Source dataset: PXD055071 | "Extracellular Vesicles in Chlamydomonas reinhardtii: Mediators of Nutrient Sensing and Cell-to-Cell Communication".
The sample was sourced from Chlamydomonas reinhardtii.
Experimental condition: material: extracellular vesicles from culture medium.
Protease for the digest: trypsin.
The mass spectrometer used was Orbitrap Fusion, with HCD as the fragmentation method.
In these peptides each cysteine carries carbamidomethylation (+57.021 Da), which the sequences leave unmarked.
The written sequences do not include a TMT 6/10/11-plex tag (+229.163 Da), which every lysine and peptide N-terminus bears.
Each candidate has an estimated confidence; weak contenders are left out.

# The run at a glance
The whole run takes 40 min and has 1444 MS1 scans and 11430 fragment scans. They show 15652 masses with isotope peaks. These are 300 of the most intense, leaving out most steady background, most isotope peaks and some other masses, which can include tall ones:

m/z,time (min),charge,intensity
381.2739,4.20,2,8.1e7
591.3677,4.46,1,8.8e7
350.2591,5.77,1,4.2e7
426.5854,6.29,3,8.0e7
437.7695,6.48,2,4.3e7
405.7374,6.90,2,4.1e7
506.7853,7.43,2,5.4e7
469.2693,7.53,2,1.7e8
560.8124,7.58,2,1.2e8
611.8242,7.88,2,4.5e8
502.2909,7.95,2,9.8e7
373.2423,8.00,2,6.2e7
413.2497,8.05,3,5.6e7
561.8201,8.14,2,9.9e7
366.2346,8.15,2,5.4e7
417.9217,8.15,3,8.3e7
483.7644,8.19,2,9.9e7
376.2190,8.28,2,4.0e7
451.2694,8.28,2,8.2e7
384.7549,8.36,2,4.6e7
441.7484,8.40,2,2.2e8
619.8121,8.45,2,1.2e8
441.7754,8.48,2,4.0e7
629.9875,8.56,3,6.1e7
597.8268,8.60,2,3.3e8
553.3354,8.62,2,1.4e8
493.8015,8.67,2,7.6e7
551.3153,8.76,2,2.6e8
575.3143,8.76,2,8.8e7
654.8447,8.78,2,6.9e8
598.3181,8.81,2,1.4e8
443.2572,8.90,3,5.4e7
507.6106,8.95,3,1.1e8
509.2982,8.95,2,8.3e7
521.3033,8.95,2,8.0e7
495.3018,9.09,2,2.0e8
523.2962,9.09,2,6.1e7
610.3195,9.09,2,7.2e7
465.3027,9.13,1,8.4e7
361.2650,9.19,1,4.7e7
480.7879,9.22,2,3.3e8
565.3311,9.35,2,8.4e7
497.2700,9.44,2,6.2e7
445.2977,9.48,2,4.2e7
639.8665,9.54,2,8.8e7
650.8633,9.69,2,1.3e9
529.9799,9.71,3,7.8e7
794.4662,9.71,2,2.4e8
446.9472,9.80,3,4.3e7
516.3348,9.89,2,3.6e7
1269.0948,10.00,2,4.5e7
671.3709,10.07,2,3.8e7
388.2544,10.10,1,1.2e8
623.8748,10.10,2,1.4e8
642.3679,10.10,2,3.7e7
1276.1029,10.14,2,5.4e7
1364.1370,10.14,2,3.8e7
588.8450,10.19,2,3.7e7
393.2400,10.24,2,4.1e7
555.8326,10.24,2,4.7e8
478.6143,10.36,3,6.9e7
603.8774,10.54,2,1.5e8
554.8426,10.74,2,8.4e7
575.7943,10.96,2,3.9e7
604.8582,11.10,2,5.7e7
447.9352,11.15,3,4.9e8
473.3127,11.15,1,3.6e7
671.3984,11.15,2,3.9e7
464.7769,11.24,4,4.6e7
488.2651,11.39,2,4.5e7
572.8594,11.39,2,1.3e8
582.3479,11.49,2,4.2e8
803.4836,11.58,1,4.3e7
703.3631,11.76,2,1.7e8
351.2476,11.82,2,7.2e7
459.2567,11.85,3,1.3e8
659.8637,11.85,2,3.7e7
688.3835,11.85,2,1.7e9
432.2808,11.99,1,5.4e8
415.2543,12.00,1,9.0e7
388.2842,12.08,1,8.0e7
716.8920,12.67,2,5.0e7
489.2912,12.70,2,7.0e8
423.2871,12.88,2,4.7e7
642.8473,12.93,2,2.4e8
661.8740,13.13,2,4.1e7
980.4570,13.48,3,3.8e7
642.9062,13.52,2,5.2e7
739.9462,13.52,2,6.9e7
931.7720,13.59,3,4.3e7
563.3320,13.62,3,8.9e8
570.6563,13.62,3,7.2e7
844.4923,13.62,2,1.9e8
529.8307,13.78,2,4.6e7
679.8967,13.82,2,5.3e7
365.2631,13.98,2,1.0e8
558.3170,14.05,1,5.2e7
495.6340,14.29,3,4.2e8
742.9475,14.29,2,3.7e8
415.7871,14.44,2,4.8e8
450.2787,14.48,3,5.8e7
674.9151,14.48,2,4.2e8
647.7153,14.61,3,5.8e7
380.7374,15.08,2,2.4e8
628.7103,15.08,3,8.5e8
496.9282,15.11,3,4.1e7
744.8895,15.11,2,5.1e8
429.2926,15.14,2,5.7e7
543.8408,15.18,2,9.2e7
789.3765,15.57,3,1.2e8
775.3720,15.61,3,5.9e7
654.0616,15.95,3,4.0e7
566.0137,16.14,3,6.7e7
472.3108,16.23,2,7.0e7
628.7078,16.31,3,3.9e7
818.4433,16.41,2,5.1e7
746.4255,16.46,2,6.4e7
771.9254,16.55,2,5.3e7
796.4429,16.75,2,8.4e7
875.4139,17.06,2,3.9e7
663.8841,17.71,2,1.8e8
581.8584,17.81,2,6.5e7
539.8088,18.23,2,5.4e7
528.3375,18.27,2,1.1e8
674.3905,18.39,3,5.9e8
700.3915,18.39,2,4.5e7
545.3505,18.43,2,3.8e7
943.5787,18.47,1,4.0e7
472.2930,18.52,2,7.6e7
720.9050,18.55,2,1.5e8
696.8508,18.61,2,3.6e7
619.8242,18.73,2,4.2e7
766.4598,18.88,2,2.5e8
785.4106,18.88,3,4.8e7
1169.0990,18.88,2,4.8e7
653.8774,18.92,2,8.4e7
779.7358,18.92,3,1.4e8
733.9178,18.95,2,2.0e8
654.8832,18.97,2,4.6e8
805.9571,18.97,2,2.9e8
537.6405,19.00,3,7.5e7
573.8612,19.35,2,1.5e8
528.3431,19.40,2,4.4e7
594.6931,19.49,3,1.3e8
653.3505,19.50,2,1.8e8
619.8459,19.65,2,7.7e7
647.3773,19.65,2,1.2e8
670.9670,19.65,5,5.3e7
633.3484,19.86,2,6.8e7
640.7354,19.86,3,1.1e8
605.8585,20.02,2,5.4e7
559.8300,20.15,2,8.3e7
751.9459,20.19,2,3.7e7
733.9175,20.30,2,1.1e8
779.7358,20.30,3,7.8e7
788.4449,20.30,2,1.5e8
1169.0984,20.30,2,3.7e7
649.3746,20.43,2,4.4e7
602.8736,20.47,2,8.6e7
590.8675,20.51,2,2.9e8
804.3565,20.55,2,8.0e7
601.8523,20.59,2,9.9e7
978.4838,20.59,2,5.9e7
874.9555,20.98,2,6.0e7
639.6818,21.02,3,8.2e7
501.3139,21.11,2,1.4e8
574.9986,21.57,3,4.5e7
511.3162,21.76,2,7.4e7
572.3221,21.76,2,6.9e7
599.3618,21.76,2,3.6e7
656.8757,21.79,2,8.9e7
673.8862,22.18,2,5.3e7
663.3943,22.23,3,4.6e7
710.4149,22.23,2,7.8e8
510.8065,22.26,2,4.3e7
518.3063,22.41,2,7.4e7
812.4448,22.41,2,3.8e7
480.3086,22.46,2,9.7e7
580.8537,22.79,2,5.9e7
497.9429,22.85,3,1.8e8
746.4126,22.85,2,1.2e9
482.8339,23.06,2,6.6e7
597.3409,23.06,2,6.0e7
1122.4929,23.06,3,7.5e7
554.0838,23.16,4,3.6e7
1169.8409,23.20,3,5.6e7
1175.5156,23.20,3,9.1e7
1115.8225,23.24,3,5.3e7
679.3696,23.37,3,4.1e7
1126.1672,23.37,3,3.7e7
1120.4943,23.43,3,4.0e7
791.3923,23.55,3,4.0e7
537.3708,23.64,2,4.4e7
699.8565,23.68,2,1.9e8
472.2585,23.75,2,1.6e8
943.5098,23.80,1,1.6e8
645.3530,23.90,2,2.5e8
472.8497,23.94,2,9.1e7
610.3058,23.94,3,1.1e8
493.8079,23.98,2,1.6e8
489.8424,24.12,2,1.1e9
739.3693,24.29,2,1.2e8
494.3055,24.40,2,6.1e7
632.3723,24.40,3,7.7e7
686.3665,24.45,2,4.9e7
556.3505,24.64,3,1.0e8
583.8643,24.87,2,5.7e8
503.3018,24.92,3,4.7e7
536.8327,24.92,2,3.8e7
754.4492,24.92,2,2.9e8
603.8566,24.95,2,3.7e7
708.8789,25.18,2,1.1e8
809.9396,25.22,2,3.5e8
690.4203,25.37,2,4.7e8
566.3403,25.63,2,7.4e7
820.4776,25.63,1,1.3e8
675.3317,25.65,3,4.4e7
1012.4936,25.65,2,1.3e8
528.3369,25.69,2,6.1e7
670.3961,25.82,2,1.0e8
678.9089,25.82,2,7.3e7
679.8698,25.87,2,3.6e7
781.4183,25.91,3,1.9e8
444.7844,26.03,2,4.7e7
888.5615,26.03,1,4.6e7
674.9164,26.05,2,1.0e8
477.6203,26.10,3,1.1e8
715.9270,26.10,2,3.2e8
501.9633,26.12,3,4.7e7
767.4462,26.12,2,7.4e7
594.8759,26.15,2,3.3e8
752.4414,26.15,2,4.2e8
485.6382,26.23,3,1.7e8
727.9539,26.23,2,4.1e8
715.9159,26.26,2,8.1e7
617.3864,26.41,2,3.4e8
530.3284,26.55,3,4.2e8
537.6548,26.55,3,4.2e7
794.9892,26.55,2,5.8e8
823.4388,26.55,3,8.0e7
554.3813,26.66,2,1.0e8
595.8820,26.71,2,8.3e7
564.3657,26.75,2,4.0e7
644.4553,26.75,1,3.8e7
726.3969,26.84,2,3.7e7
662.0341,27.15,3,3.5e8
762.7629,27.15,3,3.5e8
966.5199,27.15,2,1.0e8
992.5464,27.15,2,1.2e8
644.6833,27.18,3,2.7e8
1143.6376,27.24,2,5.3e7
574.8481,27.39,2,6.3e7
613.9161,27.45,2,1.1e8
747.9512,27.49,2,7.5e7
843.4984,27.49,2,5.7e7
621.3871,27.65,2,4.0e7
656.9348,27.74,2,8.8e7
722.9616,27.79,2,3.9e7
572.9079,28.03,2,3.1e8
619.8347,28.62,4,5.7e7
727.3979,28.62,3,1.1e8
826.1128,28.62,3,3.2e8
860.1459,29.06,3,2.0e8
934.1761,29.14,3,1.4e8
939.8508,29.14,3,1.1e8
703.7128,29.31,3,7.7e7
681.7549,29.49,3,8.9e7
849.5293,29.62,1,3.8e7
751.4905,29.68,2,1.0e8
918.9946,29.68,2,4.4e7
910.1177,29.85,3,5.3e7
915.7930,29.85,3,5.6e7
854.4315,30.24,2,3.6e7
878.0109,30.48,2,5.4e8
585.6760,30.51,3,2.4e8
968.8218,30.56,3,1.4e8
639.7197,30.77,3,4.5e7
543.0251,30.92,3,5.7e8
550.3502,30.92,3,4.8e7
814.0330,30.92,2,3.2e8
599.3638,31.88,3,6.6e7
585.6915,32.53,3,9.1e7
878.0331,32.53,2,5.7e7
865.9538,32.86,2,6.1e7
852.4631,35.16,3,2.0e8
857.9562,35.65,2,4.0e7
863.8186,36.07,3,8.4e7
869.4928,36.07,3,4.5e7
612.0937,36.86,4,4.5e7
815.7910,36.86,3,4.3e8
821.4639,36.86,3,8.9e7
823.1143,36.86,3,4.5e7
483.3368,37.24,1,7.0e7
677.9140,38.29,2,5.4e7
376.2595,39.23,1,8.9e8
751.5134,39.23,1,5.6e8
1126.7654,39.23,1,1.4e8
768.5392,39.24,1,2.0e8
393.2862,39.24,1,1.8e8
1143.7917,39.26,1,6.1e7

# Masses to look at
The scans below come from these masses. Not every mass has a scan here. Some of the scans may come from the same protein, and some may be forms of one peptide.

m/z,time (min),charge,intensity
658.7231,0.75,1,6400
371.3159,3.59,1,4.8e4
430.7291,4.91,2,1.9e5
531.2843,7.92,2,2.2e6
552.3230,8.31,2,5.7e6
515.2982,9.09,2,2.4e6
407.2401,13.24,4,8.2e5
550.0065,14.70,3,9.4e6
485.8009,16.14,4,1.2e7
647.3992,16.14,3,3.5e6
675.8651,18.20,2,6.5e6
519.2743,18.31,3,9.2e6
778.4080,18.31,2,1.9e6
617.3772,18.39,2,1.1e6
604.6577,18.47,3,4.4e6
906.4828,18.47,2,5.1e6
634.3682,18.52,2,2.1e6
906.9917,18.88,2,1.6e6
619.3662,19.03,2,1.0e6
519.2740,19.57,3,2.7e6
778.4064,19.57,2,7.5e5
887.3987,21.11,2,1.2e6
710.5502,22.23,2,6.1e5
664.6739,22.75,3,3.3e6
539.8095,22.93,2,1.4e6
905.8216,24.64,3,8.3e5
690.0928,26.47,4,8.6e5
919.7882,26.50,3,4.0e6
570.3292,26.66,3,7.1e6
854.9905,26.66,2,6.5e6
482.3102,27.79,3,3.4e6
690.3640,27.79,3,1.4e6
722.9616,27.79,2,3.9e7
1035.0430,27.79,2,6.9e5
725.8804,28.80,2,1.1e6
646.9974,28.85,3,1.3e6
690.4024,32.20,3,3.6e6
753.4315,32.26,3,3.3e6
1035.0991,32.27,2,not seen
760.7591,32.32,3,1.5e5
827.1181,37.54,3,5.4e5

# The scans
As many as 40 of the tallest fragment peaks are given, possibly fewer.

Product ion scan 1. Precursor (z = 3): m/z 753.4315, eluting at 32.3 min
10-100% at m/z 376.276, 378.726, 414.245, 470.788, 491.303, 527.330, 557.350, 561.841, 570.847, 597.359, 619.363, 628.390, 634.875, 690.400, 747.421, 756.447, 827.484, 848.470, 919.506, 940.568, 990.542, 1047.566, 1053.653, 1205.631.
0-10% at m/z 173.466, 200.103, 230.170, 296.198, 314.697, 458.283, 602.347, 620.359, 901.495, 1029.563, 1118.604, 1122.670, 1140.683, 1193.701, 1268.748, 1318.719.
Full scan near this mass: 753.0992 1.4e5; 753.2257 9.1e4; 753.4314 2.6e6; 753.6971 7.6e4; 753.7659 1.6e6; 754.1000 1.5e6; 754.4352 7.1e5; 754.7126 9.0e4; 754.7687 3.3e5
Peak labels:
376.276 → y1
491.303 → y2
619.363 → y3
690.400 → y4
747.421 → y5
848.470 → y6
919.506 → y7
990.542 → y8
1047.566 → y9
1118.604 → y10
1205.631 → y11
1318.719 → y12
458.283 → b2
557.350 → b3
628.390 → b4
756.447 → b5
827.484 → b6
940.568 → b7
1053.653 → b8
1140.683 → b9
1268.748 → b11
901.495 → y7-18
1029.563 → y9-18
1122.670 → b9-18
1193.701 → b10-18
200.103 → int AQ
230.170 → whole tag
Best match: VEVAQALLSAGAATGAQDK - 99%
Protein: Uncharacterized protein (CHLRE_17g735350v5, A0A2K3CRC2)

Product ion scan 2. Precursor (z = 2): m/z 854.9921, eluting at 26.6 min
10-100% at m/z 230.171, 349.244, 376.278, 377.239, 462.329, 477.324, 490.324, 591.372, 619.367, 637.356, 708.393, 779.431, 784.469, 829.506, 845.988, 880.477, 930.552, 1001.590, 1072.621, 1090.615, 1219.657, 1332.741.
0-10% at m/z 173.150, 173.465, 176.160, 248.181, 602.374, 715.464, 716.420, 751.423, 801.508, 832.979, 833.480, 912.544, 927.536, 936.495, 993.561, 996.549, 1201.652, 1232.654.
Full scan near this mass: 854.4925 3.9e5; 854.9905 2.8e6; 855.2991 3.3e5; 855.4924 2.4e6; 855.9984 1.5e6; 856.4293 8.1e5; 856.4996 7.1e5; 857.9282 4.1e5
Peak labels:
376.278 → y1
477.324 → y2
637.356 → y3
708.393 → y4
779.431 → y5
880.477 → y6
993.561 → y7
1090.615 → y8
1219.657 → y9
1332.741 → y10
377.239 → b1
490.324 → b2
619.367 → b3
716.420 → b4
829.506 → b5
930.552 → b6
1001.590 → b7
1072.621 → b8
1232.654 → b9
1201.652 → y9-18
912.544 → b6-18
349.244 → a1
462.329 → a2
591.372 → a3
801.508 → a5
845.988 → precursor-18(2+)
230.171 → whole tag
Best match: FIEPITAACTK - 99%
Protein: Chitin-binding type-2 domain-containing protein (CHLRE_08g363100v5, A0A2K3DGN6)

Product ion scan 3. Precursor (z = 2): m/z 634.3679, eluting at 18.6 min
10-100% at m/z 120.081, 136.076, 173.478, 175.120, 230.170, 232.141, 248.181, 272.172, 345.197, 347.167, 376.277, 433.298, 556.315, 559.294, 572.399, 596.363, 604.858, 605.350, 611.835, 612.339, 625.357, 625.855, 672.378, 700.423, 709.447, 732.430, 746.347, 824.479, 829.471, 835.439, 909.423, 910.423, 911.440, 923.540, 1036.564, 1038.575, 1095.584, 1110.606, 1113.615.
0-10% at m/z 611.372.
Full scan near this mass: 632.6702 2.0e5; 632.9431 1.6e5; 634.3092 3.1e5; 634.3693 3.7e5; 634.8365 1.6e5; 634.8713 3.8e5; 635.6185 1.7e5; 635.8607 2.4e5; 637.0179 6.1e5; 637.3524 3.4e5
Peak labels:
376.277 → y1
433.298 → y2
596.363 → y3
709.447 → y4
824.479 → y5
923.540 → y6
345.197 → b1
559.294 → b3
672.378 → b4
835.439 → b5
625.855 → precursor-17(2+)
136.076 → Imm-Y
230.170 → whole tag
Best match: DVDIYGK - 99%
Protein: Chitin-binding type-2 domain-containing protein (CHLRE_08g363100v5, A0A2K3DGN6)

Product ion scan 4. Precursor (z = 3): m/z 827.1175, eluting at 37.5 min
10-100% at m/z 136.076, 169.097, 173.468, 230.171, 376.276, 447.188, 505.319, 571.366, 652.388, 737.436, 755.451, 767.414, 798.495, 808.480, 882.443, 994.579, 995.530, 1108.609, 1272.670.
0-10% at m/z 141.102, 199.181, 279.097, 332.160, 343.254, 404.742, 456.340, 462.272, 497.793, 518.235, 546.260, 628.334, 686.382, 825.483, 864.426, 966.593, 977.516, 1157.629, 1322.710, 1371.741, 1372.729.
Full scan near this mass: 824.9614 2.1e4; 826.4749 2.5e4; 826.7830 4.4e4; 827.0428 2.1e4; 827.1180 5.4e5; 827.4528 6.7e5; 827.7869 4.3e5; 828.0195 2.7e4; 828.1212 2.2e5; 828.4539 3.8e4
Peak labels:
376.276 → y1
505.319 → y2
652.388 → y3
767.414 → y4
882.443 → y5
995.530 → y6
1108.609 → y7
1322.710 → y9
343.254 → b1
456.340 → b2
571.366 → b3
755.451 → b5
994.579 → b8
1272.670 → b10
1371.741 → b11
864.426 → y5-18
977.516 → y6-18
737.436 → b5-18
808.480 → b6-18
141.102 → int AP-28
169.097 → int AP
279.097 → int YD
332.160 → int PAY
447.188 → int PAYD
546.260 → int PAYDV
136.076 → Imm-Y
230.171 → whole tag
Best match: LIDPSAPAYDVLLDDFEK - 99%
Protein: Carboxypeptidase (CHLRE_17g734900v5, A0A2K3CRC1)

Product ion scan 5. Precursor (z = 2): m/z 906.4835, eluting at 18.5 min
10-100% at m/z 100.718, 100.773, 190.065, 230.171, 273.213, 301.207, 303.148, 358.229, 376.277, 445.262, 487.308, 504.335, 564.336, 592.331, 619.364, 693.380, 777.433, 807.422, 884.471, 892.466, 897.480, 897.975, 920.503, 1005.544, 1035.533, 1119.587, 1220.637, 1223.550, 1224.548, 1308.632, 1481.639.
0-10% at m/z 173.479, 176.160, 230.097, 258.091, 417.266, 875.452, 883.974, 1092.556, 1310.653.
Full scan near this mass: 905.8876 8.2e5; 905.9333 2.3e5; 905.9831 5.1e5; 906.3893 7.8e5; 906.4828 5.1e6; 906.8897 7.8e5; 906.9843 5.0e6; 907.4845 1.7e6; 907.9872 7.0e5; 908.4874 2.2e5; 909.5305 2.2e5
Peak labels:
376.277 → y1
504.335 → y2
619.364 → y3
777.433 → y5
892.466 → y6
1005.544 → y7
1119.587 → y8
1220.637 → y9
301.207 → b1
358.229 → b2
445.262 → b3
592.331 → b4
693.380 → b5
807.422 → b6
920.503 → b7
1035.533 → b8
1092.556 → b9
1308.632 → b11
487.308 → y2-17
273.213 → a1
417.266 → a3
564.336 → a4
897.480 → precursor-18(2+)
897.975 → precursor-17(2+)
230.171 → whole tag
Best match: AGSFTNLDGTDQK - 99%
Protein: Kelch repeat protein (CHLRE_03g192350v5, A8IWE8)

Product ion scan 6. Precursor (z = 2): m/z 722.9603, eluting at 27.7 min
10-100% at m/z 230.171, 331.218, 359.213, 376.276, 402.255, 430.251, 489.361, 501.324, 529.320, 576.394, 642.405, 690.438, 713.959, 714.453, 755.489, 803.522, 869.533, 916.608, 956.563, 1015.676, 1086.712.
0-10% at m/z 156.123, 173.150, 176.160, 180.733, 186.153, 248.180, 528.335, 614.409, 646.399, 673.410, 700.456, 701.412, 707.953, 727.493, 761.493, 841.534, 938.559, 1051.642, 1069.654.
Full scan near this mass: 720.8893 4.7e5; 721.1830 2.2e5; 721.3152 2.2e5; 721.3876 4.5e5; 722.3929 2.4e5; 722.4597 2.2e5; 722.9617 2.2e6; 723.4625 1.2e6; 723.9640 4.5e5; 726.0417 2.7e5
Peak labels:
376.276 → y1
489.361 → y2
576.394 → y3
690.438 → y4
803.522 → y5
916.608 → y6
1015.676 → y7
1086.712 → y8
359.213 → b1
430.251 → b2
529.320 → b3
642.405 → b4
755.489 → b5
869.533 → b6
956.563 → b7
1069.654 → b8
673.410 → y4-17
938.559 → b7-18
1051.642 → b8-18
331.218 → a1
501.324 → a3
614.409 → a4
727.493 → a5
841.534 → a6
713.959 → precursor-18(2+)
714.453 → precursor-17(2+)
230.171 → whole tag
Best match: EAVLLNSLK - 99%
Protein: Uncharacterized protein (CHLRE_06g278212v5, A0A2K3DP61)

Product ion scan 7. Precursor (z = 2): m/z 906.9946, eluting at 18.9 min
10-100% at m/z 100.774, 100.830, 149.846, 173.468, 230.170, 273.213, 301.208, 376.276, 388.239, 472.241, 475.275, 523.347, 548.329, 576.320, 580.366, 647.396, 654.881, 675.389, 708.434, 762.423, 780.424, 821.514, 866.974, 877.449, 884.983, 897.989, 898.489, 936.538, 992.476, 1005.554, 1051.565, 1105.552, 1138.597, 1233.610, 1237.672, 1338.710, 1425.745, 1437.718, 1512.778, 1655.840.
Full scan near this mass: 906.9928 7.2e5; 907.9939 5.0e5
Peak labels:
376.276 → y1
523.347 → y2
580.366 → y3
708.434 → y4
821.514 → y5
936.538 → y6
1051.565 → y7
1138.597 → y8
1237.672 → y9
1338.710 → y10
1425.745 → y11
1512.778 → y12
301.208 → b1
388.239 → b2
475.275 → b3
576.320 → b4
675.389 → b5
762.423 → b6
877.449 → b7
992.476 → b8
1105.552 → b9
1233.610 → b10
1437.718 → b12
273.213 → a1
548.329 → a4
647.396 → a5
897.989 → precursor-18(2+)
898.489 → precursor-17(2+)
230.170 → whole tag
Best match: ASSTVSN[Deamidated]DIQGFK - 99%
Protein: Ribosomal protein S1 homologue (S1, Q70DX8)

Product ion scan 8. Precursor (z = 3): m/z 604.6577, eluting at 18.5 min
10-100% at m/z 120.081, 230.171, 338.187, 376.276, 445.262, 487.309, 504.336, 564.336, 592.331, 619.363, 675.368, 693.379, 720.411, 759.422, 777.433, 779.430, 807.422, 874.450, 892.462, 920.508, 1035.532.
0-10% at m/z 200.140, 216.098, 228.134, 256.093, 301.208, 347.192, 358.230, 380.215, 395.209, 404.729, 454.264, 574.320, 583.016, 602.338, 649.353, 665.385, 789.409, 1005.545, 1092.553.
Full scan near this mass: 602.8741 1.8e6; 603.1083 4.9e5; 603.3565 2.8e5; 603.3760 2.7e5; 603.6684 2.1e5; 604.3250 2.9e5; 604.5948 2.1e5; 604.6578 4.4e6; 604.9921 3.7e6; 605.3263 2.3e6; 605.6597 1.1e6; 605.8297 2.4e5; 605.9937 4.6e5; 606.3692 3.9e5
The same neutral mass as scan 5, at another charge and at about the same time. The peaks in common include scan 5's b8, b9, y1, y2, y3, y5, y6 and y7.
Peak labels:
376.276 → y1
504.336 → y2
619.363 → y3
720.411 → y4
777.433 → y5
892.462 → y6
1005.545 → y7
301.208 → b1
358.230 → b2
445.262 → b3
592.331 → b4
693.379 → b5
807.422 → b6
920.508 → b7
1035.532 → b8
1092.553 → b9
487.309 → y2-17
602.338 → y3-17
759.422 → y5-18
380.215 → y5-18(2+)
874.450 → y6-18
574.320 → b4-18
675.368 → b5-18
789.409 → b6-18
564.336 → a4
665.385 → a5
779.430 → a6
200.140 → int NL-28
216.098 → int TN
228.134 → int NL
120.081 → Imm-F
230.171 → whole tag
Best match: AGSFTNLDGTDQK - 99%
Protein: Kelch repeat protein (CHLRE_03g192350v5, A8IWE8)

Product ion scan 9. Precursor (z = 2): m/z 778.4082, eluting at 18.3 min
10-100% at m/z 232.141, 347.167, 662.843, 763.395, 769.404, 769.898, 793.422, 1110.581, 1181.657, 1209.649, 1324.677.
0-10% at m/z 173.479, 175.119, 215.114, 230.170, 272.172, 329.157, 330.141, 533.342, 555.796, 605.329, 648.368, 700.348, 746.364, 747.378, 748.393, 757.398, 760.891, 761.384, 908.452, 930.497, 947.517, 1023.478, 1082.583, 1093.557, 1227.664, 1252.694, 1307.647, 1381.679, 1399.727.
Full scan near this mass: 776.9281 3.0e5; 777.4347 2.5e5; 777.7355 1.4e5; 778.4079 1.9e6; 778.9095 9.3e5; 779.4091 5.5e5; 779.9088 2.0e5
Peak labels:
175.119 → y1
232.141 → y2
347.167 → y3
793.422 → y7
908.452 → y8
1023.478 → y9
533.342 → b2
648.368 → b3
763.395 → b4
947.517 → b6
1110.581 → b7
555.796 → b7(2+)
1209.649 → b8
605.329 → b8(2+)
1324.677 → b9
662.843 → b9(2+)
215.114 → y2-17
329.157 → y3-18
330.141 → y3-17
746.364 → b4-17
930.497 → b6-17
1093.557 → b7-17
1307.647 → b9-17
1082.583 → a7
1181.657 → a8
769.404 → precursor-18(2+)
769.898 → precursor-17(2+)
230.170 → whole tag
Best match: FRDDLAYVN[Deamidated]GR - 99%
Protein: Kelch repeat protein (CHLRE_03g192350v5, A8IWE8)

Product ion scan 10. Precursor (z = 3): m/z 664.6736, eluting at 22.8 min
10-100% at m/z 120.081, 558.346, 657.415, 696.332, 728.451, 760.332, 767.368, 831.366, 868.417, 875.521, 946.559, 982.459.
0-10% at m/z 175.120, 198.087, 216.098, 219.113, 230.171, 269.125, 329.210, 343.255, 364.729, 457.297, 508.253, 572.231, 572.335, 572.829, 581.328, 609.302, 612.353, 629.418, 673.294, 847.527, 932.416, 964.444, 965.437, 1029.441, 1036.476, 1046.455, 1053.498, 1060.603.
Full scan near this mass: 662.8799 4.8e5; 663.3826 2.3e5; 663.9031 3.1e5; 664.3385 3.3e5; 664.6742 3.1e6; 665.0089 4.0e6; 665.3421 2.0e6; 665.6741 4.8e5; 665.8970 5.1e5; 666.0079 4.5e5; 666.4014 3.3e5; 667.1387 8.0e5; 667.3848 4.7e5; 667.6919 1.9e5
Peak labels:
175.120 → y1
673.294 → y5
760.332 → y6
831.366 → y7
932.416 → y8
1046.455 → y9
343.255 → b1
457.297 → b2
558.346 → b3
657.415 → b4
728.451 → b5
875.521 → b6
946.559 → b7
1060.603 → b8
508.253 → y4-64
609.302 → y5-64
696.332 → y6-64
767.368 → y7-64
868.417 → y8-64
982.459 → y9-64
1029.441 → y9-17
1053.498 → y10-64
629.418 → a4
847.527 → a6
198.087 → int NT-18
216.098 → int NT
219.113 → int AF
120.081 → Imm-F
230.171 → whole tag
Best match: LNTVAFANTASTSYM[Oxidation]R - 99%
Protein: Uncharacterized protein (CHLRE_06g278212v5, A0A2K3DP61)

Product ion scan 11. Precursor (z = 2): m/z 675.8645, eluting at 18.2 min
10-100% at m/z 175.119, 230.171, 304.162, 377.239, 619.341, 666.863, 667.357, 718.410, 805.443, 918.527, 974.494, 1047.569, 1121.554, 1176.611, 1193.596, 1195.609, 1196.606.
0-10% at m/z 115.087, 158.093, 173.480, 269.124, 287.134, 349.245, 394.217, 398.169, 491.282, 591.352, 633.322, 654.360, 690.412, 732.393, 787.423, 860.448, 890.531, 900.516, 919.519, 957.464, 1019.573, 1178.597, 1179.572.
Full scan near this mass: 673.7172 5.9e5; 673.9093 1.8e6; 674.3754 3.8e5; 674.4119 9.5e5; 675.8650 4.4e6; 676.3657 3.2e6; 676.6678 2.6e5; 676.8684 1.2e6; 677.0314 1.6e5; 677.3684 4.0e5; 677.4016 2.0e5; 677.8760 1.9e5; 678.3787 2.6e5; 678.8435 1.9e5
Peak labels:
175.119 → y1
304.162 → y2
633.322 → y5
732.393 → y6
860.448 → y7
974.494 → y8
377.239 → b1
491.282 → b2
619.341 → b3
718.410 → b4
805.443 → b5
918.527 → b6
1047.569 → b7
1176.611 → b8
158.093 → y1-17
287.134 → y2-17
957.464 → y8-17
900.516 → b6-18
349.245 → a1
690.412 → a4
890.531 → a6
1019.573 → a7
666.863 → precursor-18(2+)
667.357 → precursor-17(2+)
230.171 → whole tag
Best match: FNQVSLEER - 99%
Protein: Uncharacterized protein (CHLRE_01g004450v5, A0A2K3E4Y0)

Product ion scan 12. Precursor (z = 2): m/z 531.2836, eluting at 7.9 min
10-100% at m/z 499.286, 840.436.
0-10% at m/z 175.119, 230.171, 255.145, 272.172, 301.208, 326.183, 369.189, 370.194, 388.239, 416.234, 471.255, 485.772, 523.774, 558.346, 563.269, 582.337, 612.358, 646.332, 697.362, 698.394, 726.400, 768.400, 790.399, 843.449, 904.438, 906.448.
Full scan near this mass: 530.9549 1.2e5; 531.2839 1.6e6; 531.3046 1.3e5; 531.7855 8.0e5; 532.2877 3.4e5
Peak labels:
175.119 → y1
272.172 → y2
646.332 → y5
301.208 → b1
416.234 → b2
563.269 → b3
790.399 → b5
255.145 → y2-17
369.189 → y3-17
582.337 → y5-64
697.362 → y6-64
612.358 → b4-64
726.400 → b5-64
388.239 → a2
499.286 → precursor-64(2+)
230.171 → whole tag
Best match: ADM[Oxidation]INPR - 90%
Protein: Kelch repeat protein (CHLRE_03g192350v5, A8IWE8)

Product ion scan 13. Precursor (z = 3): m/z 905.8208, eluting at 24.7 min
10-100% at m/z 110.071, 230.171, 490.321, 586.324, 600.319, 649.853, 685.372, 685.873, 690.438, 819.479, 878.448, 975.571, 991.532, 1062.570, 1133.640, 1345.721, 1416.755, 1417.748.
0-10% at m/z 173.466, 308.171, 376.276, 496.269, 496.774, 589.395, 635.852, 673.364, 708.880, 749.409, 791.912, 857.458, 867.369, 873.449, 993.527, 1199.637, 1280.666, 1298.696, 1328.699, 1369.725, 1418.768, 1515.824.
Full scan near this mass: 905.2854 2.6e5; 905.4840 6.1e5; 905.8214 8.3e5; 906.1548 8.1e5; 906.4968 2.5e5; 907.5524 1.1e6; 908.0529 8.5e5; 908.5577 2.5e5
Peak labels:
376.276 → y1
490.321 → y2
589.395 → y3
690.438 → y4
819.479 → y5
975.571 → y7
1133.640 → y9
1345.721 → y11
673.364 → y11(2+)
1416.755 → y12
708.880 → y12(2+)
1515.824 → y13
749.409 → b5
878.448 → b6
991.532 → b7
1062.570 → b8
1199.637 → b9
600.319 → b9(2+)
1298.696 → b10
649.853 → b10(2+)
1369.725 → b11
685.372 → b11(2+)
1328.699 → y11-17
308.171 → int AHV
110.071 → Imm-H
230.171 → whole tag
685.873 → b11(2+) iso1
1417.748 → y12 iso1
Best match: ELGGYELAHVAPDGTGVETVNK as its M+1 isotope - 99%
Protein: Uncharacterized protein (CHLRE_06g278212v5, A0A2K3DP61)

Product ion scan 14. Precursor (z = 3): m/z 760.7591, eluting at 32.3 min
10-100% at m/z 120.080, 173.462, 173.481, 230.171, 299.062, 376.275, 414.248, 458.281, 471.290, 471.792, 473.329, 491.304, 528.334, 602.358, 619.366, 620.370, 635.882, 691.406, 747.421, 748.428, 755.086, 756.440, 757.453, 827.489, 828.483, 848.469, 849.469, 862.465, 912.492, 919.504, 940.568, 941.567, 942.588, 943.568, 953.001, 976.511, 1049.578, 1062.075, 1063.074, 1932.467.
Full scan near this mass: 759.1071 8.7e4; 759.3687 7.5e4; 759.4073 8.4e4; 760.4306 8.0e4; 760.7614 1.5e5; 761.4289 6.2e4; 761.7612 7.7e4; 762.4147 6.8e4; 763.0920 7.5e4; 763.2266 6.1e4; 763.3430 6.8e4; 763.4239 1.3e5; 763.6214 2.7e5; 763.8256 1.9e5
Peak labels: -
Best match: none found

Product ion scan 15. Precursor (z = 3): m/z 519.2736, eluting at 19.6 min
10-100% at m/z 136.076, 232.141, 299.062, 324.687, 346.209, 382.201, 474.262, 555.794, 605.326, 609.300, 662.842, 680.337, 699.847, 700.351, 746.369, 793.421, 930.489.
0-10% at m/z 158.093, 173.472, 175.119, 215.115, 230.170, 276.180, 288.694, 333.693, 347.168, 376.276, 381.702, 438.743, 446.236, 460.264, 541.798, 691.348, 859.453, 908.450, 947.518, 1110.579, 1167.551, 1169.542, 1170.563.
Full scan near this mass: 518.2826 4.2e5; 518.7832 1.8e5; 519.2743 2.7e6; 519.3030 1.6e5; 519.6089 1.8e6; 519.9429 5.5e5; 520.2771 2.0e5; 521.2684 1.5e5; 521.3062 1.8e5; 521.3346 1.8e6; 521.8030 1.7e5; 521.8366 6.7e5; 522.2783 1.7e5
The same neutral mass as scan 9, at another charge. Recurring here: that scan's b7(2+), b8(2+), b9(2+), y1, y2, y3, y7 and y8.
Peak labels:
175.119 → y1
232.141 → y2
347.168 → y3
446.236 → y4
609.300 → y5
680.337 → y6
793.421 → y7
908.450 → y8
324.687 → b3(2+)
382.201 → b4(2+)
438.743 → b5(2+)
947.518 → b6
474.262 → b6(2+)
1110.579 → b7
555.794 → b7(2+)
605.326 → b8(2+)
662.842 → b9(2+)
691.348 → b10(2+)
158.093 → y1-17
215.115 → y2-17
746.369 → b4-17
859.453 → b5-17
930.489 → b6-17
136.076 → Imm-Y
230.170 → whole tag
Best match: FRDDLAYVN[Deamidated]GR - 99%
Protein: Kelch repeat protein (CHLRE_03g192350v5, A8IWE8)

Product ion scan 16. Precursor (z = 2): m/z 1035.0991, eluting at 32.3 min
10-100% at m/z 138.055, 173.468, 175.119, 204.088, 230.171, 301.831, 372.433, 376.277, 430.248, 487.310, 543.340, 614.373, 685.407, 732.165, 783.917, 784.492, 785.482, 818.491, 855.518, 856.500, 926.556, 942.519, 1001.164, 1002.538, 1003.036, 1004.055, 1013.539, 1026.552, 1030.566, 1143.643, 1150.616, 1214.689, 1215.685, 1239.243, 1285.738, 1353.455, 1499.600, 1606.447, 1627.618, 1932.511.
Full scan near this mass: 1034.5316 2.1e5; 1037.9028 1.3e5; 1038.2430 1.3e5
Peak labels:
376.277 → y1
818.491 → y5
1030.566 → y7
1143.643 → y8
1214.689 → y9
1285.738 → y10
430.248 → b2
543.340 → b3
614.373 → b4
685.407 → b5
784.492 → b6
855.518 → b7
926.556 → b8
487.310 → y2-18
1013.539 → y7-17
230.171 → whole tag
1215.685 → y9 iso1
Best match: AELAAVAALPDAELEK - 99%
Protein: Alanine--tRNA ligase (CHLRE_02g143200v5, A0A2K3E3Y9)

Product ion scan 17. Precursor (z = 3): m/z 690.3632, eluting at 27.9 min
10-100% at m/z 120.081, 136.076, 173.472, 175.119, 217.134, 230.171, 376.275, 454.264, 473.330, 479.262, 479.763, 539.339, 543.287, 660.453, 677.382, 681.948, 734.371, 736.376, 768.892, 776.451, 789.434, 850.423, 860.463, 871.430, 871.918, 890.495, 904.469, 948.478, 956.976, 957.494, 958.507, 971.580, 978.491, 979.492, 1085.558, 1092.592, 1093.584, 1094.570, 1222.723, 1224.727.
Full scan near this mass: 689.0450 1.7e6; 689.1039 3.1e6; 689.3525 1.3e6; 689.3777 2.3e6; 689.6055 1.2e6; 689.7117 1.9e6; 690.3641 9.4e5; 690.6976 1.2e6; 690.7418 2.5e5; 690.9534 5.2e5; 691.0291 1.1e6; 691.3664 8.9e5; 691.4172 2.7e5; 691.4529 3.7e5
Peak labels:
376.275 → y1
539.339 → y2
789.434 → y4
904.469 → y5
677.382 → b4
776.451 → b5
890.495 → b6
120.081 → Imm-F
136.076 → Imm-Y
230.171 → whole tag
Best match: LGYNVNQFDSYYK - 99%
Protein: Uncharacterized protein (CHLRE_06g278212v5, A0A2K3DP61)

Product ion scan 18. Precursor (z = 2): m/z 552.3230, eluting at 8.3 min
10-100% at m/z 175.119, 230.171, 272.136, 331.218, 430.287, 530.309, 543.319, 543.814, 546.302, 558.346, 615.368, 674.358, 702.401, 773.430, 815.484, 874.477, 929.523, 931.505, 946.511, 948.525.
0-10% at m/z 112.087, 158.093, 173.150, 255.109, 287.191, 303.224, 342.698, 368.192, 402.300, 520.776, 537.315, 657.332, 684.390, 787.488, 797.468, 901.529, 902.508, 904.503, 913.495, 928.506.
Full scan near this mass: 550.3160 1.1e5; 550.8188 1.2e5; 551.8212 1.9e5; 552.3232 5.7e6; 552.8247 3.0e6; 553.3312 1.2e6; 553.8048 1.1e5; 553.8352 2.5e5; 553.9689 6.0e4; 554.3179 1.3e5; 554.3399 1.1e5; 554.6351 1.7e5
Peak labels:
175.119 → y1
546.302 → y5
674.358 → y6
773.430 → y7
331.218 → b1
430.287 → b2
558.346 → b3
615.368 → b4
702.401 → b5
815.484 → b6
929.523 → b7
158.093 → y1-17
272.136 → y2-17
657.332 → y6-17
684.390 → b5-18
797.468 → b6-18
303.224 → a1
787.488 → a6
901.529 → a7
543.319 → precursor-18(2+)
543.814 → precursor-17(2+)
112.087 → Imm-R-17
230.171 → whole tag
Best match: TVQGSLNR - 99%
Protein: Uncharacterized protein (CHLRE_06g278212v5, A0A2K3DP61)

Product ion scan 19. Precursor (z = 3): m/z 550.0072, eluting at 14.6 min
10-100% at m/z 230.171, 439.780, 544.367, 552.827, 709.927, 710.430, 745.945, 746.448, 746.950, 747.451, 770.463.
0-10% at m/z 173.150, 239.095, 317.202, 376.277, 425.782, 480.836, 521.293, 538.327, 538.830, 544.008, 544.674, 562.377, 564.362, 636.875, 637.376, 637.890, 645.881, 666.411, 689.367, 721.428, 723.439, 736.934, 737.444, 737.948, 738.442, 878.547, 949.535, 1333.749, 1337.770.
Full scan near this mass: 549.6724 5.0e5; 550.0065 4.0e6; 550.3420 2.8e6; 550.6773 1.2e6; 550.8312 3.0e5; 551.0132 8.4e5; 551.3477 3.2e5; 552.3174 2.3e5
Peak labels:
376.277 → y1
544.367 → y3
770.463 → y5
564.362 → y6(2+)
637.890 → y7(2+)
666.411 → y8(2+)
317.202 → b1
521.293 → b3
878.547 → b4
439.780 → b4(2+)
552.827 → b6(2+)
636.875 → b8(2+)
544.008 → precursor-18(3+)
230.171 → whole tag
637.376 → b8(2+) iso1
Best match: SGFKPEPAK - 99%
Protein: GH16 domain-containing protein (CHLRE_12g509200v5, A0A2K3D2P5)

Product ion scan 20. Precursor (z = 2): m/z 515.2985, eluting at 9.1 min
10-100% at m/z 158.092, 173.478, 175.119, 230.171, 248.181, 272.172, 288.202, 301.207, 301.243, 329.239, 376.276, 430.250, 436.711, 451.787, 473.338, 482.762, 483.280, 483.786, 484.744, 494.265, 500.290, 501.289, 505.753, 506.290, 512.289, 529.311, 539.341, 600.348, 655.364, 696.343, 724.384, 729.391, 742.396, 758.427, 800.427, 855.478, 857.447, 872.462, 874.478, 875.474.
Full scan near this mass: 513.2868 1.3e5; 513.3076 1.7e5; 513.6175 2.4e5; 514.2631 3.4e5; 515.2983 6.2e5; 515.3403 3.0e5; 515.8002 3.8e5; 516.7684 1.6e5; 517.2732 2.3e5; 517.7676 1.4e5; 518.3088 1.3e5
Peak labels:
175.119 → y1
288.202 → y2
529.311 → y5
600.348 → y6
729.391 → y7
301.207 → b1
430.250 → b2
501.289 → b3
655.364 → b5
742.396 → b6
855.478 → b7
158.092 → y1-17
512.289 → y5-17
483.280 → b3-18
724.384 → b6-18
506.290 → precursor-18(2+)
230.171 → whole tag
Best match: AEAPGSLR - 99%
Protein: Nucleoside diphosphate kinase (CHLRE_12g558700v5, A8JGW5)

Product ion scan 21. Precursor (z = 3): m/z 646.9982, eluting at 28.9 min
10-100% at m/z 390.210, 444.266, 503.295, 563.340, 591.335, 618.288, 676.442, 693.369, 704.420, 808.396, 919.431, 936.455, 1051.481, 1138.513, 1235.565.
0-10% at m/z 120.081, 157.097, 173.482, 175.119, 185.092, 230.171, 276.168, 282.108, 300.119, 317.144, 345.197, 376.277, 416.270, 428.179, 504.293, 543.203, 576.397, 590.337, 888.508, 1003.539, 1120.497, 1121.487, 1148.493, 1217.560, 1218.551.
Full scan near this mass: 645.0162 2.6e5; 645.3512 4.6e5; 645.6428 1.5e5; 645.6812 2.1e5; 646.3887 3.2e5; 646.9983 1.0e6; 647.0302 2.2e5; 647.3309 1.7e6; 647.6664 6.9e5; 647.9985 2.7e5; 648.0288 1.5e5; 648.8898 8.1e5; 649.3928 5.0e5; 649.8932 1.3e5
Peak labels:
175.119 → y1
276.168 → y2
390.210 → y3
503.295 → y4
693.369 → y5
808.396 → y6
936.455 → y7
1051.481 → y8
1138.513 → y9
1235.565 → y10
618.288 → y10(2+)
345.197 → b1
444.266 → b2
591.335 → b3
704.420 → b4
888.508 → b6
1003.539 → b7
919.431 → y7-17
1120.497 → y9-18
1121.487 → y9-17
1217.560 → y10-18
1218.551 → y10-17
416.270 → a2
563.340 → a3
157.097 → int PS-28
185.092 → int PS
282.108 → int PSD-18
300.119 → int PSD
428.179 → int PSDQ
543.203 → int PSDQD
120.081 → Imm-F
230.171 → whole tag
Best match: DVFLPSDQDW[Trp->Kynurenin]LNTR - 90%
Protein: Uncharacterized protein (CHLRE_06g278212v5, A0A2K3DP61)

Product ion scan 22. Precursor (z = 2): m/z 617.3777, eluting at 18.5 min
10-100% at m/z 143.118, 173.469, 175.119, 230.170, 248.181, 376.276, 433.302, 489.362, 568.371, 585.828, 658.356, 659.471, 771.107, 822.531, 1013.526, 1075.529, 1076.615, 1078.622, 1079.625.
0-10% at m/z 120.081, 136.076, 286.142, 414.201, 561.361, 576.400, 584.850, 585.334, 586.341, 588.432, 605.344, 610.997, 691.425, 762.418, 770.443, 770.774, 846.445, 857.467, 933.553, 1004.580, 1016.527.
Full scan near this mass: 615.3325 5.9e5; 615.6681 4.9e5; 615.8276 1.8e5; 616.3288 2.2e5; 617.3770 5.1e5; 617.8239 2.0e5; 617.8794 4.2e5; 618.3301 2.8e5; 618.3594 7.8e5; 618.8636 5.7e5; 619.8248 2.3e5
Peak labels:
376.276 → y1
489.362 → y2
576.400 → y3
691.425 → y4
933.553 → y6
658.356 → b4
230.170 → whole tag
Best match: AEIDSLK - 90%
Protein: Uncharacterized protein (CHLRE_09g409850v5, A8J4M0)

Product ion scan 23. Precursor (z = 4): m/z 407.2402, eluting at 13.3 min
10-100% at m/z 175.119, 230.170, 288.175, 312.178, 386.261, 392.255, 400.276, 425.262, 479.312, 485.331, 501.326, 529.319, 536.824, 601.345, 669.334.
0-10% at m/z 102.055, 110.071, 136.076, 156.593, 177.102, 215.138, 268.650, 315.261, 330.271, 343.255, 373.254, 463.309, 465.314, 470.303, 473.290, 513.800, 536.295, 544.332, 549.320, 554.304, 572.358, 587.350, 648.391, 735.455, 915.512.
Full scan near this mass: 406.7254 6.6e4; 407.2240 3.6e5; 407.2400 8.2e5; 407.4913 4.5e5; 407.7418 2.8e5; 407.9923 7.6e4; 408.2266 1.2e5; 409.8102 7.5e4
Peak labels:
175.119 → y1
312.178 → y2
156.593 → y2(2+)
425.262 → y3
554.304 → y4
669.334 → y5
513.800 → y6(2+)
549.320 → y7(2+)
343.255 → b1
400.276 → b2
529.319 → b3
479.312 → b5(2+)
536.824 → b6(2+)
601.345 → b7(2+)
536.295 → y4-18
268.650 → y4-18(2+)
470.303 → b5-18(2+)
315.261 → a1
501.326 → a3
473.290 → int KD
544.332 → int AKD
102.055 → Imm-E
110.071 → Imm-H
230.170 → whole tag
Best match: IGEAKDELHR - 99%
Protein: ADP-ribosylation factor (CHLRE_02g142687v5, A8IL29)

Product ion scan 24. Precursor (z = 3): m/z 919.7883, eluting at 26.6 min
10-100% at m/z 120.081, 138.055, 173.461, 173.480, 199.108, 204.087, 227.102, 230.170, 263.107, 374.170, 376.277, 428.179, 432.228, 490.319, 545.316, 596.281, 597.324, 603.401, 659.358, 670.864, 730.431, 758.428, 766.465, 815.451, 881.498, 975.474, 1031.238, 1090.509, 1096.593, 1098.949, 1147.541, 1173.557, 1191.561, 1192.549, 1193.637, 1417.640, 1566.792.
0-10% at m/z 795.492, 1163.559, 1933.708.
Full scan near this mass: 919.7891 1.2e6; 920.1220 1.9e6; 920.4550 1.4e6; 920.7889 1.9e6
Peak labels:
376.277 → y1
490.319 → y2
603.401 → y3
766.465 → y4
881.498 → y5
1096.593 → y7
1193.637 → y8
597.324 → y8(2+)
670.864 → y9(2+)
1566.792 → y11
1163.559 → y18(2+)
432.228 → b2
545.316 → b3
659.358 → b4
758.428 → b5
815.451 → b6
975.474 → b7
1090.509 → b8
1191.561 → b9
1417.640 → b11
1173.557 → b9-18
730.431 → a5
199.108 → int TP
227.102 → int PE
374.170 → int PEF
428.179 → int PSQD
120.081 → Imm-F
230.170 → whole tag
Best match: DSINVGCDTPEFPSQDYINK - 99%
Protein: GH16 domain-containing protein (CHLRE_12g509200v5, A0A2K3D2P5)

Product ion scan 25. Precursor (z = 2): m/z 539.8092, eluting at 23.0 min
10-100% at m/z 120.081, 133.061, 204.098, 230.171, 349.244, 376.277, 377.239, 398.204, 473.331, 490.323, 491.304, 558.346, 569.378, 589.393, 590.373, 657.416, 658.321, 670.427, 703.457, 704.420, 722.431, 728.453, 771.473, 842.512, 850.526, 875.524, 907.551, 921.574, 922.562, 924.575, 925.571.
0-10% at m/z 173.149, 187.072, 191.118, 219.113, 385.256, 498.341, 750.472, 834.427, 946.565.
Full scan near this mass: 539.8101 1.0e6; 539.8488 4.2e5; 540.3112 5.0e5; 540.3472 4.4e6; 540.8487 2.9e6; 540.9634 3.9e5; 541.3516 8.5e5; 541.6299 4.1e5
Against scan 10, the neutral mass is about 913.40 Da lighter. Recurring here: scan 10's b3, b4, b5, b6 and b7. Shifted by that mass: that scan's y9 to 133.061 (y1 here).
Peak labels:
133.061 → y1
204.098 → y2
558.346 → b3
657.416 → b4
728.453 → b5
875.524 → b6
946.565 → b7
187.072 → y2-17
120.081 → Imm-F
230.171 → whole tag
Best match: LNTVAFAN - 98%
Protein: Uncharacterized protein (CHLRE_06g278212v5, A0A2K3DP61)

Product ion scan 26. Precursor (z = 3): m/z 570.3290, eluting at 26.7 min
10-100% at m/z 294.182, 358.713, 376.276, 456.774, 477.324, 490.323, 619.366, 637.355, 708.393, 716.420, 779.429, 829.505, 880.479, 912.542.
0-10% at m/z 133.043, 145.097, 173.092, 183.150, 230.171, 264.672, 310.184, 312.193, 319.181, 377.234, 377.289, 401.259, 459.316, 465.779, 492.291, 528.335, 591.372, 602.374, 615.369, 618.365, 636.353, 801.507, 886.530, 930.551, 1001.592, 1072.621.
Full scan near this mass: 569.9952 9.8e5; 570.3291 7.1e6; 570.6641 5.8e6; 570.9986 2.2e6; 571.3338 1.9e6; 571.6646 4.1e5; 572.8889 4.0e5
The same neutral mass as scan 2, at another charge and at about the same time. Shared peaks include scan 2's b7, b8, y1, y2, y3, y4, y5 and y6.
Peak labels:
376.276 → y1
477.324 → y2
637.355 → y3
319.181 → y3(2+)
708.393 → y4
779.429 → y5
880.479 → y6
490.323 → b2
619.366 → b3
716.420 → b4
829.505 → b5
930.551 → b6
1001.592 → b7
1072.621 → b8
459.316 → y2-18
912.542 → b6-18
591.372 → a3
801.507 → a5
145.097 → int TA-28
173.092 → int TA
294.182 → int PIT-18
312.193 → int PIT
133.043 → Imm-C(cam)
230.171 → whole tag
Best match: FIEPITAACTK - 99%
Protein: Chitin-binding type-2 domain-containing protein (CHLRE_08g363100v5, A0A2K3DGN6)

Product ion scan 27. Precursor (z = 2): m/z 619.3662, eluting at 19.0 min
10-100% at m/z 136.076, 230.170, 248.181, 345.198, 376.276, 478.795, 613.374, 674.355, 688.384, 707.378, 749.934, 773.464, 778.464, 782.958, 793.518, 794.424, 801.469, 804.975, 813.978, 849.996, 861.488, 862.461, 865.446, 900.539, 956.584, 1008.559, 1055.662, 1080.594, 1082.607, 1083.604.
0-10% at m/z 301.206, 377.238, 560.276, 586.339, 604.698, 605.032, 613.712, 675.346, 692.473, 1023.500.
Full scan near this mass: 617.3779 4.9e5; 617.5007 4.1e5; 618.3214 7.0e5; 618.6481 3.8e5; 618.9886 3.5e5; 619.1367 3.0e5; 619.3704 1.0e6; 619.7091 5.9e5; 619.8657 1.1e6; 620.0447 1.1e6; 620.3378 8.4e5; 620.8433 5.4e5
Peak labels: -
Best match: no reliable match

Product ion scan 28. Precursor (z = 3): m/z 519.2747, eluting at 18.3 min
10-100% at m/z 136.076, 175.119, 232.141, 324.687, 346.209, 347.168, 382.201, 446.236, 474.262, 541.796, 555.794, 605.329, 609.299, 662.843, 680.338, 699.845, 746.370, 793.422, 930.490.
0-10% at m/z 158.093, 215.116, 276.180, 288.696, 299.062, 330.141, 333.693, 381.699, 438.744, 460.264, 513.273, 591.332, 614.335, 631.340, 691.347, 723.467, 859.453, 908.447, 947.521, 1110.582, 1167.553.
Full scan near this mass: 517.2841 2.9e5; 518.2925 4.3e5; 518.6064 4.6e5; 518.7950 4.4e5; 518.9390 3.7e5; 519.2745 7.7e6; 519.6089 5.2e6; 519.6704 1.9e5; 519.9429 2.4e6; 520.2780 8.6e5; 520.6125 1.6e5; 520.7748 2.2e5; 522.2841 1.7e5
Same neutral mass as scan 9, at another charge and at about the same time. Shared peaks include that scan's b7(2+), b8(2+), b9(2+), y1, y2, y3, y7 and y8.
Peak labels:
175.119 → y1
232.141 → y2
347.168 → y3
446.236 → y4
609.299 → y5
680.338 → y6
793.422 → y7
908.447 → y8
324.687 → b3(2+)
382.201 → b4(2+)
438.744 → b5(2+)
947.521 → b6
474.262 → b6(2+)
1110.582 → b7
555.794 → b7(2+)
605.329 → b8(2+)
662.843 → b9(2+)
691.347 → b10(2+)
158.093 → y1-17
215.116 → y2-17
330.141 → y3-17
631.340 → b3-17
746.370 → b4-17
859.453 → b5-17
930.490 → b6-17
513.273 → precursor-18(3+)
136.076 → Imm-Y
Best match: FRDDLAYVN[Deamidated]GR - 99%
Protein: Kelch repeat protein (CHLRE_03g192350v5, A8IWE8)

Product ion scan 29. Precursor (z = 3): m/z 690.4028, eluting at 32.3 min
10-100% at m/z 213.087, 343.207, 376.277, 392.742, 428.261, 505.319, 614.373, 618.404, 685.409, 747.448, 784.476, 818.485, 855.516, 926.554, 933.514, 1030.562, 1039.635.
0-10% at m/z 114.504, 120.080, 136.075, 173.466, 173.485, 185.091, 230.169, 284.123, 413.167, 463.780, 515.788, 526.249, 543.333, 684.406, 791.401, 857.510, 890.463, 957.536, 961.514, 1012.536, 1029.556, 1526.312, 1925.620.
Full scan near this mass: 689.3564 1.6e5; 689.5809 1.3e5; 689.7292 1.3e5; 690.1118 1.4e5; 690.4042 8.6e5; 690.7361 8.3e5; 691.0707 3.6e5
The same neutral mass as scan 16, in a different charge state and at about the same time. Recurring here: that scan's b4, b5, b6, b7, b8, y1, y5 and y7.
Peak labels:
376.277 → y1
505.319 → y2
618.404 → y3
747.448 → y4
818.485 → y5
933.514 → y6
1030.562 → y7
515.788 → y7(2+)
543.333 → b3
614.373 → b4
685.409 → b5
784.476 → b6
855.516 → b7
926.554 → b8
1039.635 → b9
684.406 → precursor-18(3+)
185.091 → int PD-28
213.087 → int PD
284.123 → int PDA
413.167 → int PDAE
526.249 → int PDAEL
230.169 → whole tag
Best match: AELAAVAALPDAELEK - 99%
Protein: Alanine--tRNA ligase (CHLRE_02g143200v5, A0A2K3E3Y9)

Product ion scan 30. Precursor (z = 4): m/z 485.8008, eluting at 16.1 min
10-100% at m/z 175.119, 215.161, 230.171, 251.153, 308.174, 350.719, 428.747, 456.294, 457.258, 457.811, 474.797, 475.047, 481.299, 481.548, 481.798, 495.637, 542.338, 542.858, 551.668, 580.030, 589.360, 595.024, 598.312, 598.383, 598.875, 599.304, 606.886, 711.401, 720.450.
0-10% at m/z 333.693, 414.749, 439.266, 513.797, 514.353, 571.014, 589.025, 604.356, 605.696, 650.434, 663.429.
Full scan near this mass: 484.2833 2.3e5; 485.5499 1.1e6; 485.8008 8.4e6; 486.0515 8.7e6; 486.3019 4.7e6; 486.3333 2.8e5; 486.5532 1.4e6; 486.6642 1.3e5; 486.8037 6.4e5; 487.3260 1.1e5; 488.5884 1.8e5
Peak labels:
175.119 → y1
456.294 → y4
542.858 → y8(2+)
606.886 → y9(2+)
663.429 → y10(2+)
720.450 → y11(2+)
251.153 → b2(2+)
308.174 → b3(2+)
428.747 → b5(2+)
457.258 → b6(2+)
513.797 → b7(2+)
495.637 → b9(3+)
551.668 → b11(3+)
589.360 → b12(3+)
439.266 → y4-17
598.312 → b3-17
711.401 → b4-17
481.299 → precursor-18(4+)
481.548 → precursor-17(4+)
230.171 → whole tag
481.798 → precursor-17(4+) iso1
Best match: RDNIQGITKPAIR - 99%
Protein: Histone H4 (H4-I, P50566)

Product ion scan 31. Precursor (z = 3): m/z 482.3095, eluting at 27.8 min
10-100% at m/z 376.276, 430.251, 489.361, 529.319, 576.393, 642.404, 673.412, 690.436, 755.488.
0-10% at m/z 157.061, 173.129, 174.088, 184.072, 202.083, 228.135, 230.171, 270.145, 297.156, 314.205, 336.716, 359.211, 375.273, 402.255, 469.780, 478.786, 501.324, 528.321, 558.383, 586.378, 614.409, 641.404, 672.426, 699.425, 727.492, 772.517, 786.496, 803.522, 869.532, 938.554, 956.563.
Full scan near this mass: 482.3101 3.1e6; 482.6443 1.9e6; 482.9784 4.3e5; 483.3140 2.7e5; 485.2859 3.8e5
Same neutral mass as scan 6, at another charge and at about the same time. Shared peaks include scan 6's b5, b6, b7, y1, y2, y3, y4 and y5.
Peak labels:
376.276 → y1
489.361 → y2
576.393 → y3
690.436 → y4
803.522 → y5
359.211 → b1
430.251 → b2
529.319 → b3
642.404 → b4
755.488 → b5
869.532 → b6
956.563 → b7
558.383 → y3-18
672.426 → y4-18
673.412 → y4-17
336.716 → y4-18(2+)
786.496 → y5-17
938.554 → b7-18
501.324 → a3
614.409 → a4
727.492 → a5
174.088 → int NS-28
184.072 → int NS-18
202.083 → int NS
228.135 → int LN
230.171 → whole tag
Best match: EAVLLNSLK - 99%
Protein: Uncharacterized protein (CHLRE_06g278212v5, A0A2K3DP61)

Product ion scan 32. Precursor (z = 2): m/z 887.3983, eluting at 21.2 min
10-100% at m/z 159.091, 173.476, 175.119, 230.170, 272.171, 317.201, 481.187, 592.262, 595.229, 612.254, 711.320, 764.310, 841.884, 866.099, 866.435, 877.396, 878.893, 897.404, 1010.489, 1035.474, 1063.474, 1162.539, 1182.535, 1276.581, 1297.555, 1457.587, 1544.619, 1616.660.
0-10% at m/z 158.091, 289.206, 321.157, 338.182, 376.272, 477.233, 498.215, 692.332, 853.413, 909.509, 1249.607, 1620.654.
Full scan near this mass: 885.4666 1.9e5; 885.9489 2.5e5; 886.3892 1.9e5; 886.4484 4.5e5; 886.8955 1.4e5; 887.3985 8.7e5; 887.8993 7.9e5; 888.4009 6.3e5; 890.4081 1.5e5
Peak labels:
175.119 → y1
338.182 → y2
498.215 → y3
612.254 → y4
711.320 → y5
897.404 → y6
1010.489 → y7
1182.535 → y9
1297.555 → y10
1457.587 → y11
317.201 → b1
477.233 → b2
592.262 → b3
764.310 → b5
877.396 → b6
1063.474 → b7
1162.539 → b8
1276.581 → b9
158.091 → y1-17
321.157 → y2-17
481.187 → y3-17
595.229 → y4-17
289.206 → a1
1035.474 → a7
878.893 → precursor-17(2+)
159.091 → Imm-W
230.170 → whole tag
Best match: SCDGDLWVNCYR - 99%
Protein: Kelch repeat protein (CHLRE_03g192350v5, A8IWE8)

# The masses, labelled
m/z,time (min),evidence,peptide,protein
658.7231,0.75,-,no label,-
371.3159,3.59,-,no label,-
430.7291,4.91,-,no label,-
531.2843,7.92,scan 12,ADM[Oxidation]INPR,Kelch repeat protein (A8IWE8)
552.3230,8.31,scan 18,TVQGSLNR,Uncharacterized protein (A0A2K3DP61)
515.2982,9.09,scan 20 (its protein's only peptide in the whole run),AEAPGSLR,Nucleoside diphosphate kinase (A8JGW5) (rests on one peptide)
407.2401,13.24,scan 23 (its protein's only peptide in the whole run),IGEAKDELHR,ADP-ribosylation factor (A8IL29) (rests on one peptide)
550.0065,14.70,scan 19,SGFKPEPAK,GH16 domain-containing protein (A0A2K3D2P5)
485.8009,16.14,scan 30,RDNIQGITKPAIR,H4-I
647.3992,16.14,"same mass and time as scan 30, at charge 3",RDNIQGITKPAIR,H4-I
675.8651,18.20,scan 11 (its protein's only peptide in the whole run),FNQVSLEER,Uncharacterized protein (A0A2K3E4Y0) (rests on one peptide)
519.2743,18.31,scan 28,FRDDLAYVN[Deamidated]GR,Kelch repeat protein (A8IWE8)
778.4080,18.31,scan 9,FRDDLAYVN[Deamidated]GR,Kelch repeat protein (A8IWE8)
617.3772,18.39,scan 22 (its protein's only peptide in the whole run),AEIDSLK,Uncharacterized protein (A8J4M0) (rests on one peptide)
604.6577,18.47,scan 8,AGSFTNLDGTDQK,Kelch repeat protein (A8IWE8)
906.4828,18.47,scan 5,AGSFTNLDGTDQK,Kelch repeat protein (A8IWE8)
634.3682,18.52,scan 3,DVDIYGK,Chitin-binding type-2 domain-containing protein (A0A2K3DGN6)
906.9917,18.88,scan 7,ASSTVSN[Deamidated]DIQGFK,Ribosomal protein S1 homologue (Q70DX8)
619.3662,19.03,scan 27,no label,-
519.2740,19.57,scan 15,FRDDLAYVN[Deamidated]GR,Kelch repeat protein (A8IWE8)
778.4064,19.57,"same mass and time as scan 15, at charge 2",FRDDLAYVN[Deamidated]GR,Kelch repeat protein (A8IWE8)
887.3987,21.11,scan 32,SCDGDLWVNCYR,Kelch repeat protein (A8IWE8)
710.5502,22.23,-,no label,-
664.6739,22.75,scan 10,LNTVAFANTASTSYM[Oxidation]R,Uncharacterized protein (A0A2K3DP61)
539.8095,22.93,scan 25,LNTVAFAN,Uncharacterized protein (A0A2K3DP61)
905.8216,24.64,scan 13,ELGGYELAHVAPDGTGVETVNK as its M+1 isotope,Uncharacterized protein (A0A2K3DP61)
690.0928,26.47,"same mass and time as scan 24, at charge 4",DSINVGCDTPEFPSQDYINK,GH16 domain-containing protein (A0A2K3D2P5)
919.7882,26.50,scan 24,DSINVGCDTPEFPSQDYINK,GH16 domain-containing protein (A0A2K3D2P5)
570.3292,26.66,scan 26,FIEPITAACTK,Chitin-binding type-2 domain-containing protein (A0A2K3DGN6)
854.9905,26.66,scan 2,FIEPITAACTK,Chitin-binding type-2 domain-containing protein (A0A2K3DGN6)
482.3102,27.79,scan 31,EAVLLNSLK,Uncharacterized protein (A0A2K3DP61)
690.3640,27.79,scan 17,LGYNVNQFDSYYK,Uncharacterized protein (A0A2K3DP61)
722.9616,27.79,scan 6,EAVLLNSLK,Uncharacterized protein (A0A2K3DP61)
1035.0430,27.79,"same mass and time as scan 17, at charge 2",LGYNVNQFDSYYK,Uncharacterized protein (A0A2K3DP61)
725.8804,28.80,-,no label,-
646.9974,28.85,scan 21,DVFLPSDQDW[Trp->Kynurenin]LNTR,Uncharacterized protein (A0A2K3DP61)
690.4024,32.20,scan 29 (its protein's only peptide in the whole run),AELAAVAALPDAELEK,Alanine--tRNA ligase (A0A2K3E3Y9) (rests on one peptide)
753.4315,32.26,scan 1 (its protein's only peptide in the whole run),VEVAQALLSAGAATGAQDK,Uncharacterized protein (A0A2K3CRC2) (rests on one peptide)
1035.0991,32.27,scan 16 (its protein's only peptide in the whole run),AELAAVAALPDAELEK,Alanine--tRNA ligase (A0A2K3E3Y9) (rests on one peptide)
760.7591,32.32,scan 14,no label,-
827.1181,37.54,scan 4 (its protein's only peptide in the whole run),LIDPSAPAYDVLLDDFEK,Carboxypeptidase (A0A2K3CRC1) (rests on one peptide)

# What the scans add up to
- Scans 2, 3 and 26: 2 peptides of Chitin-binding type-2 domain-containing protein (CHLRE_08g363100v5, A0A2K3DGN6). These scans cover residues 1054-1064 and 1228-1234 of its 1838 residues.
- Scans 5, 8, 9, 12, 15, 28 and 32: 4 peptides of Kelch repeat protein (CHLRE_03g192350v5, A8IWE8). These scans cover residues 10-22, 295-306, 325-331 and 385-395 of its 455 residues.
- Scans 6, 10, 13, 17, 18, 21, 25 and 31: 7 peptides of Uncharacterized protein (CHLRE_06g278212v5, A0A2K3DP61). These scans cover residues 256-271, 430-451, 612-625, 664-676, 869-876 and 984-992 of its 1225 residues.
- Scans 19 and 24: 2 peptides of GH16 domain-containing protein (CHLRE_12g509200v5, A0A2K3D2P5). These scans cover residues 362-381 and 461-469 of its 534 residues.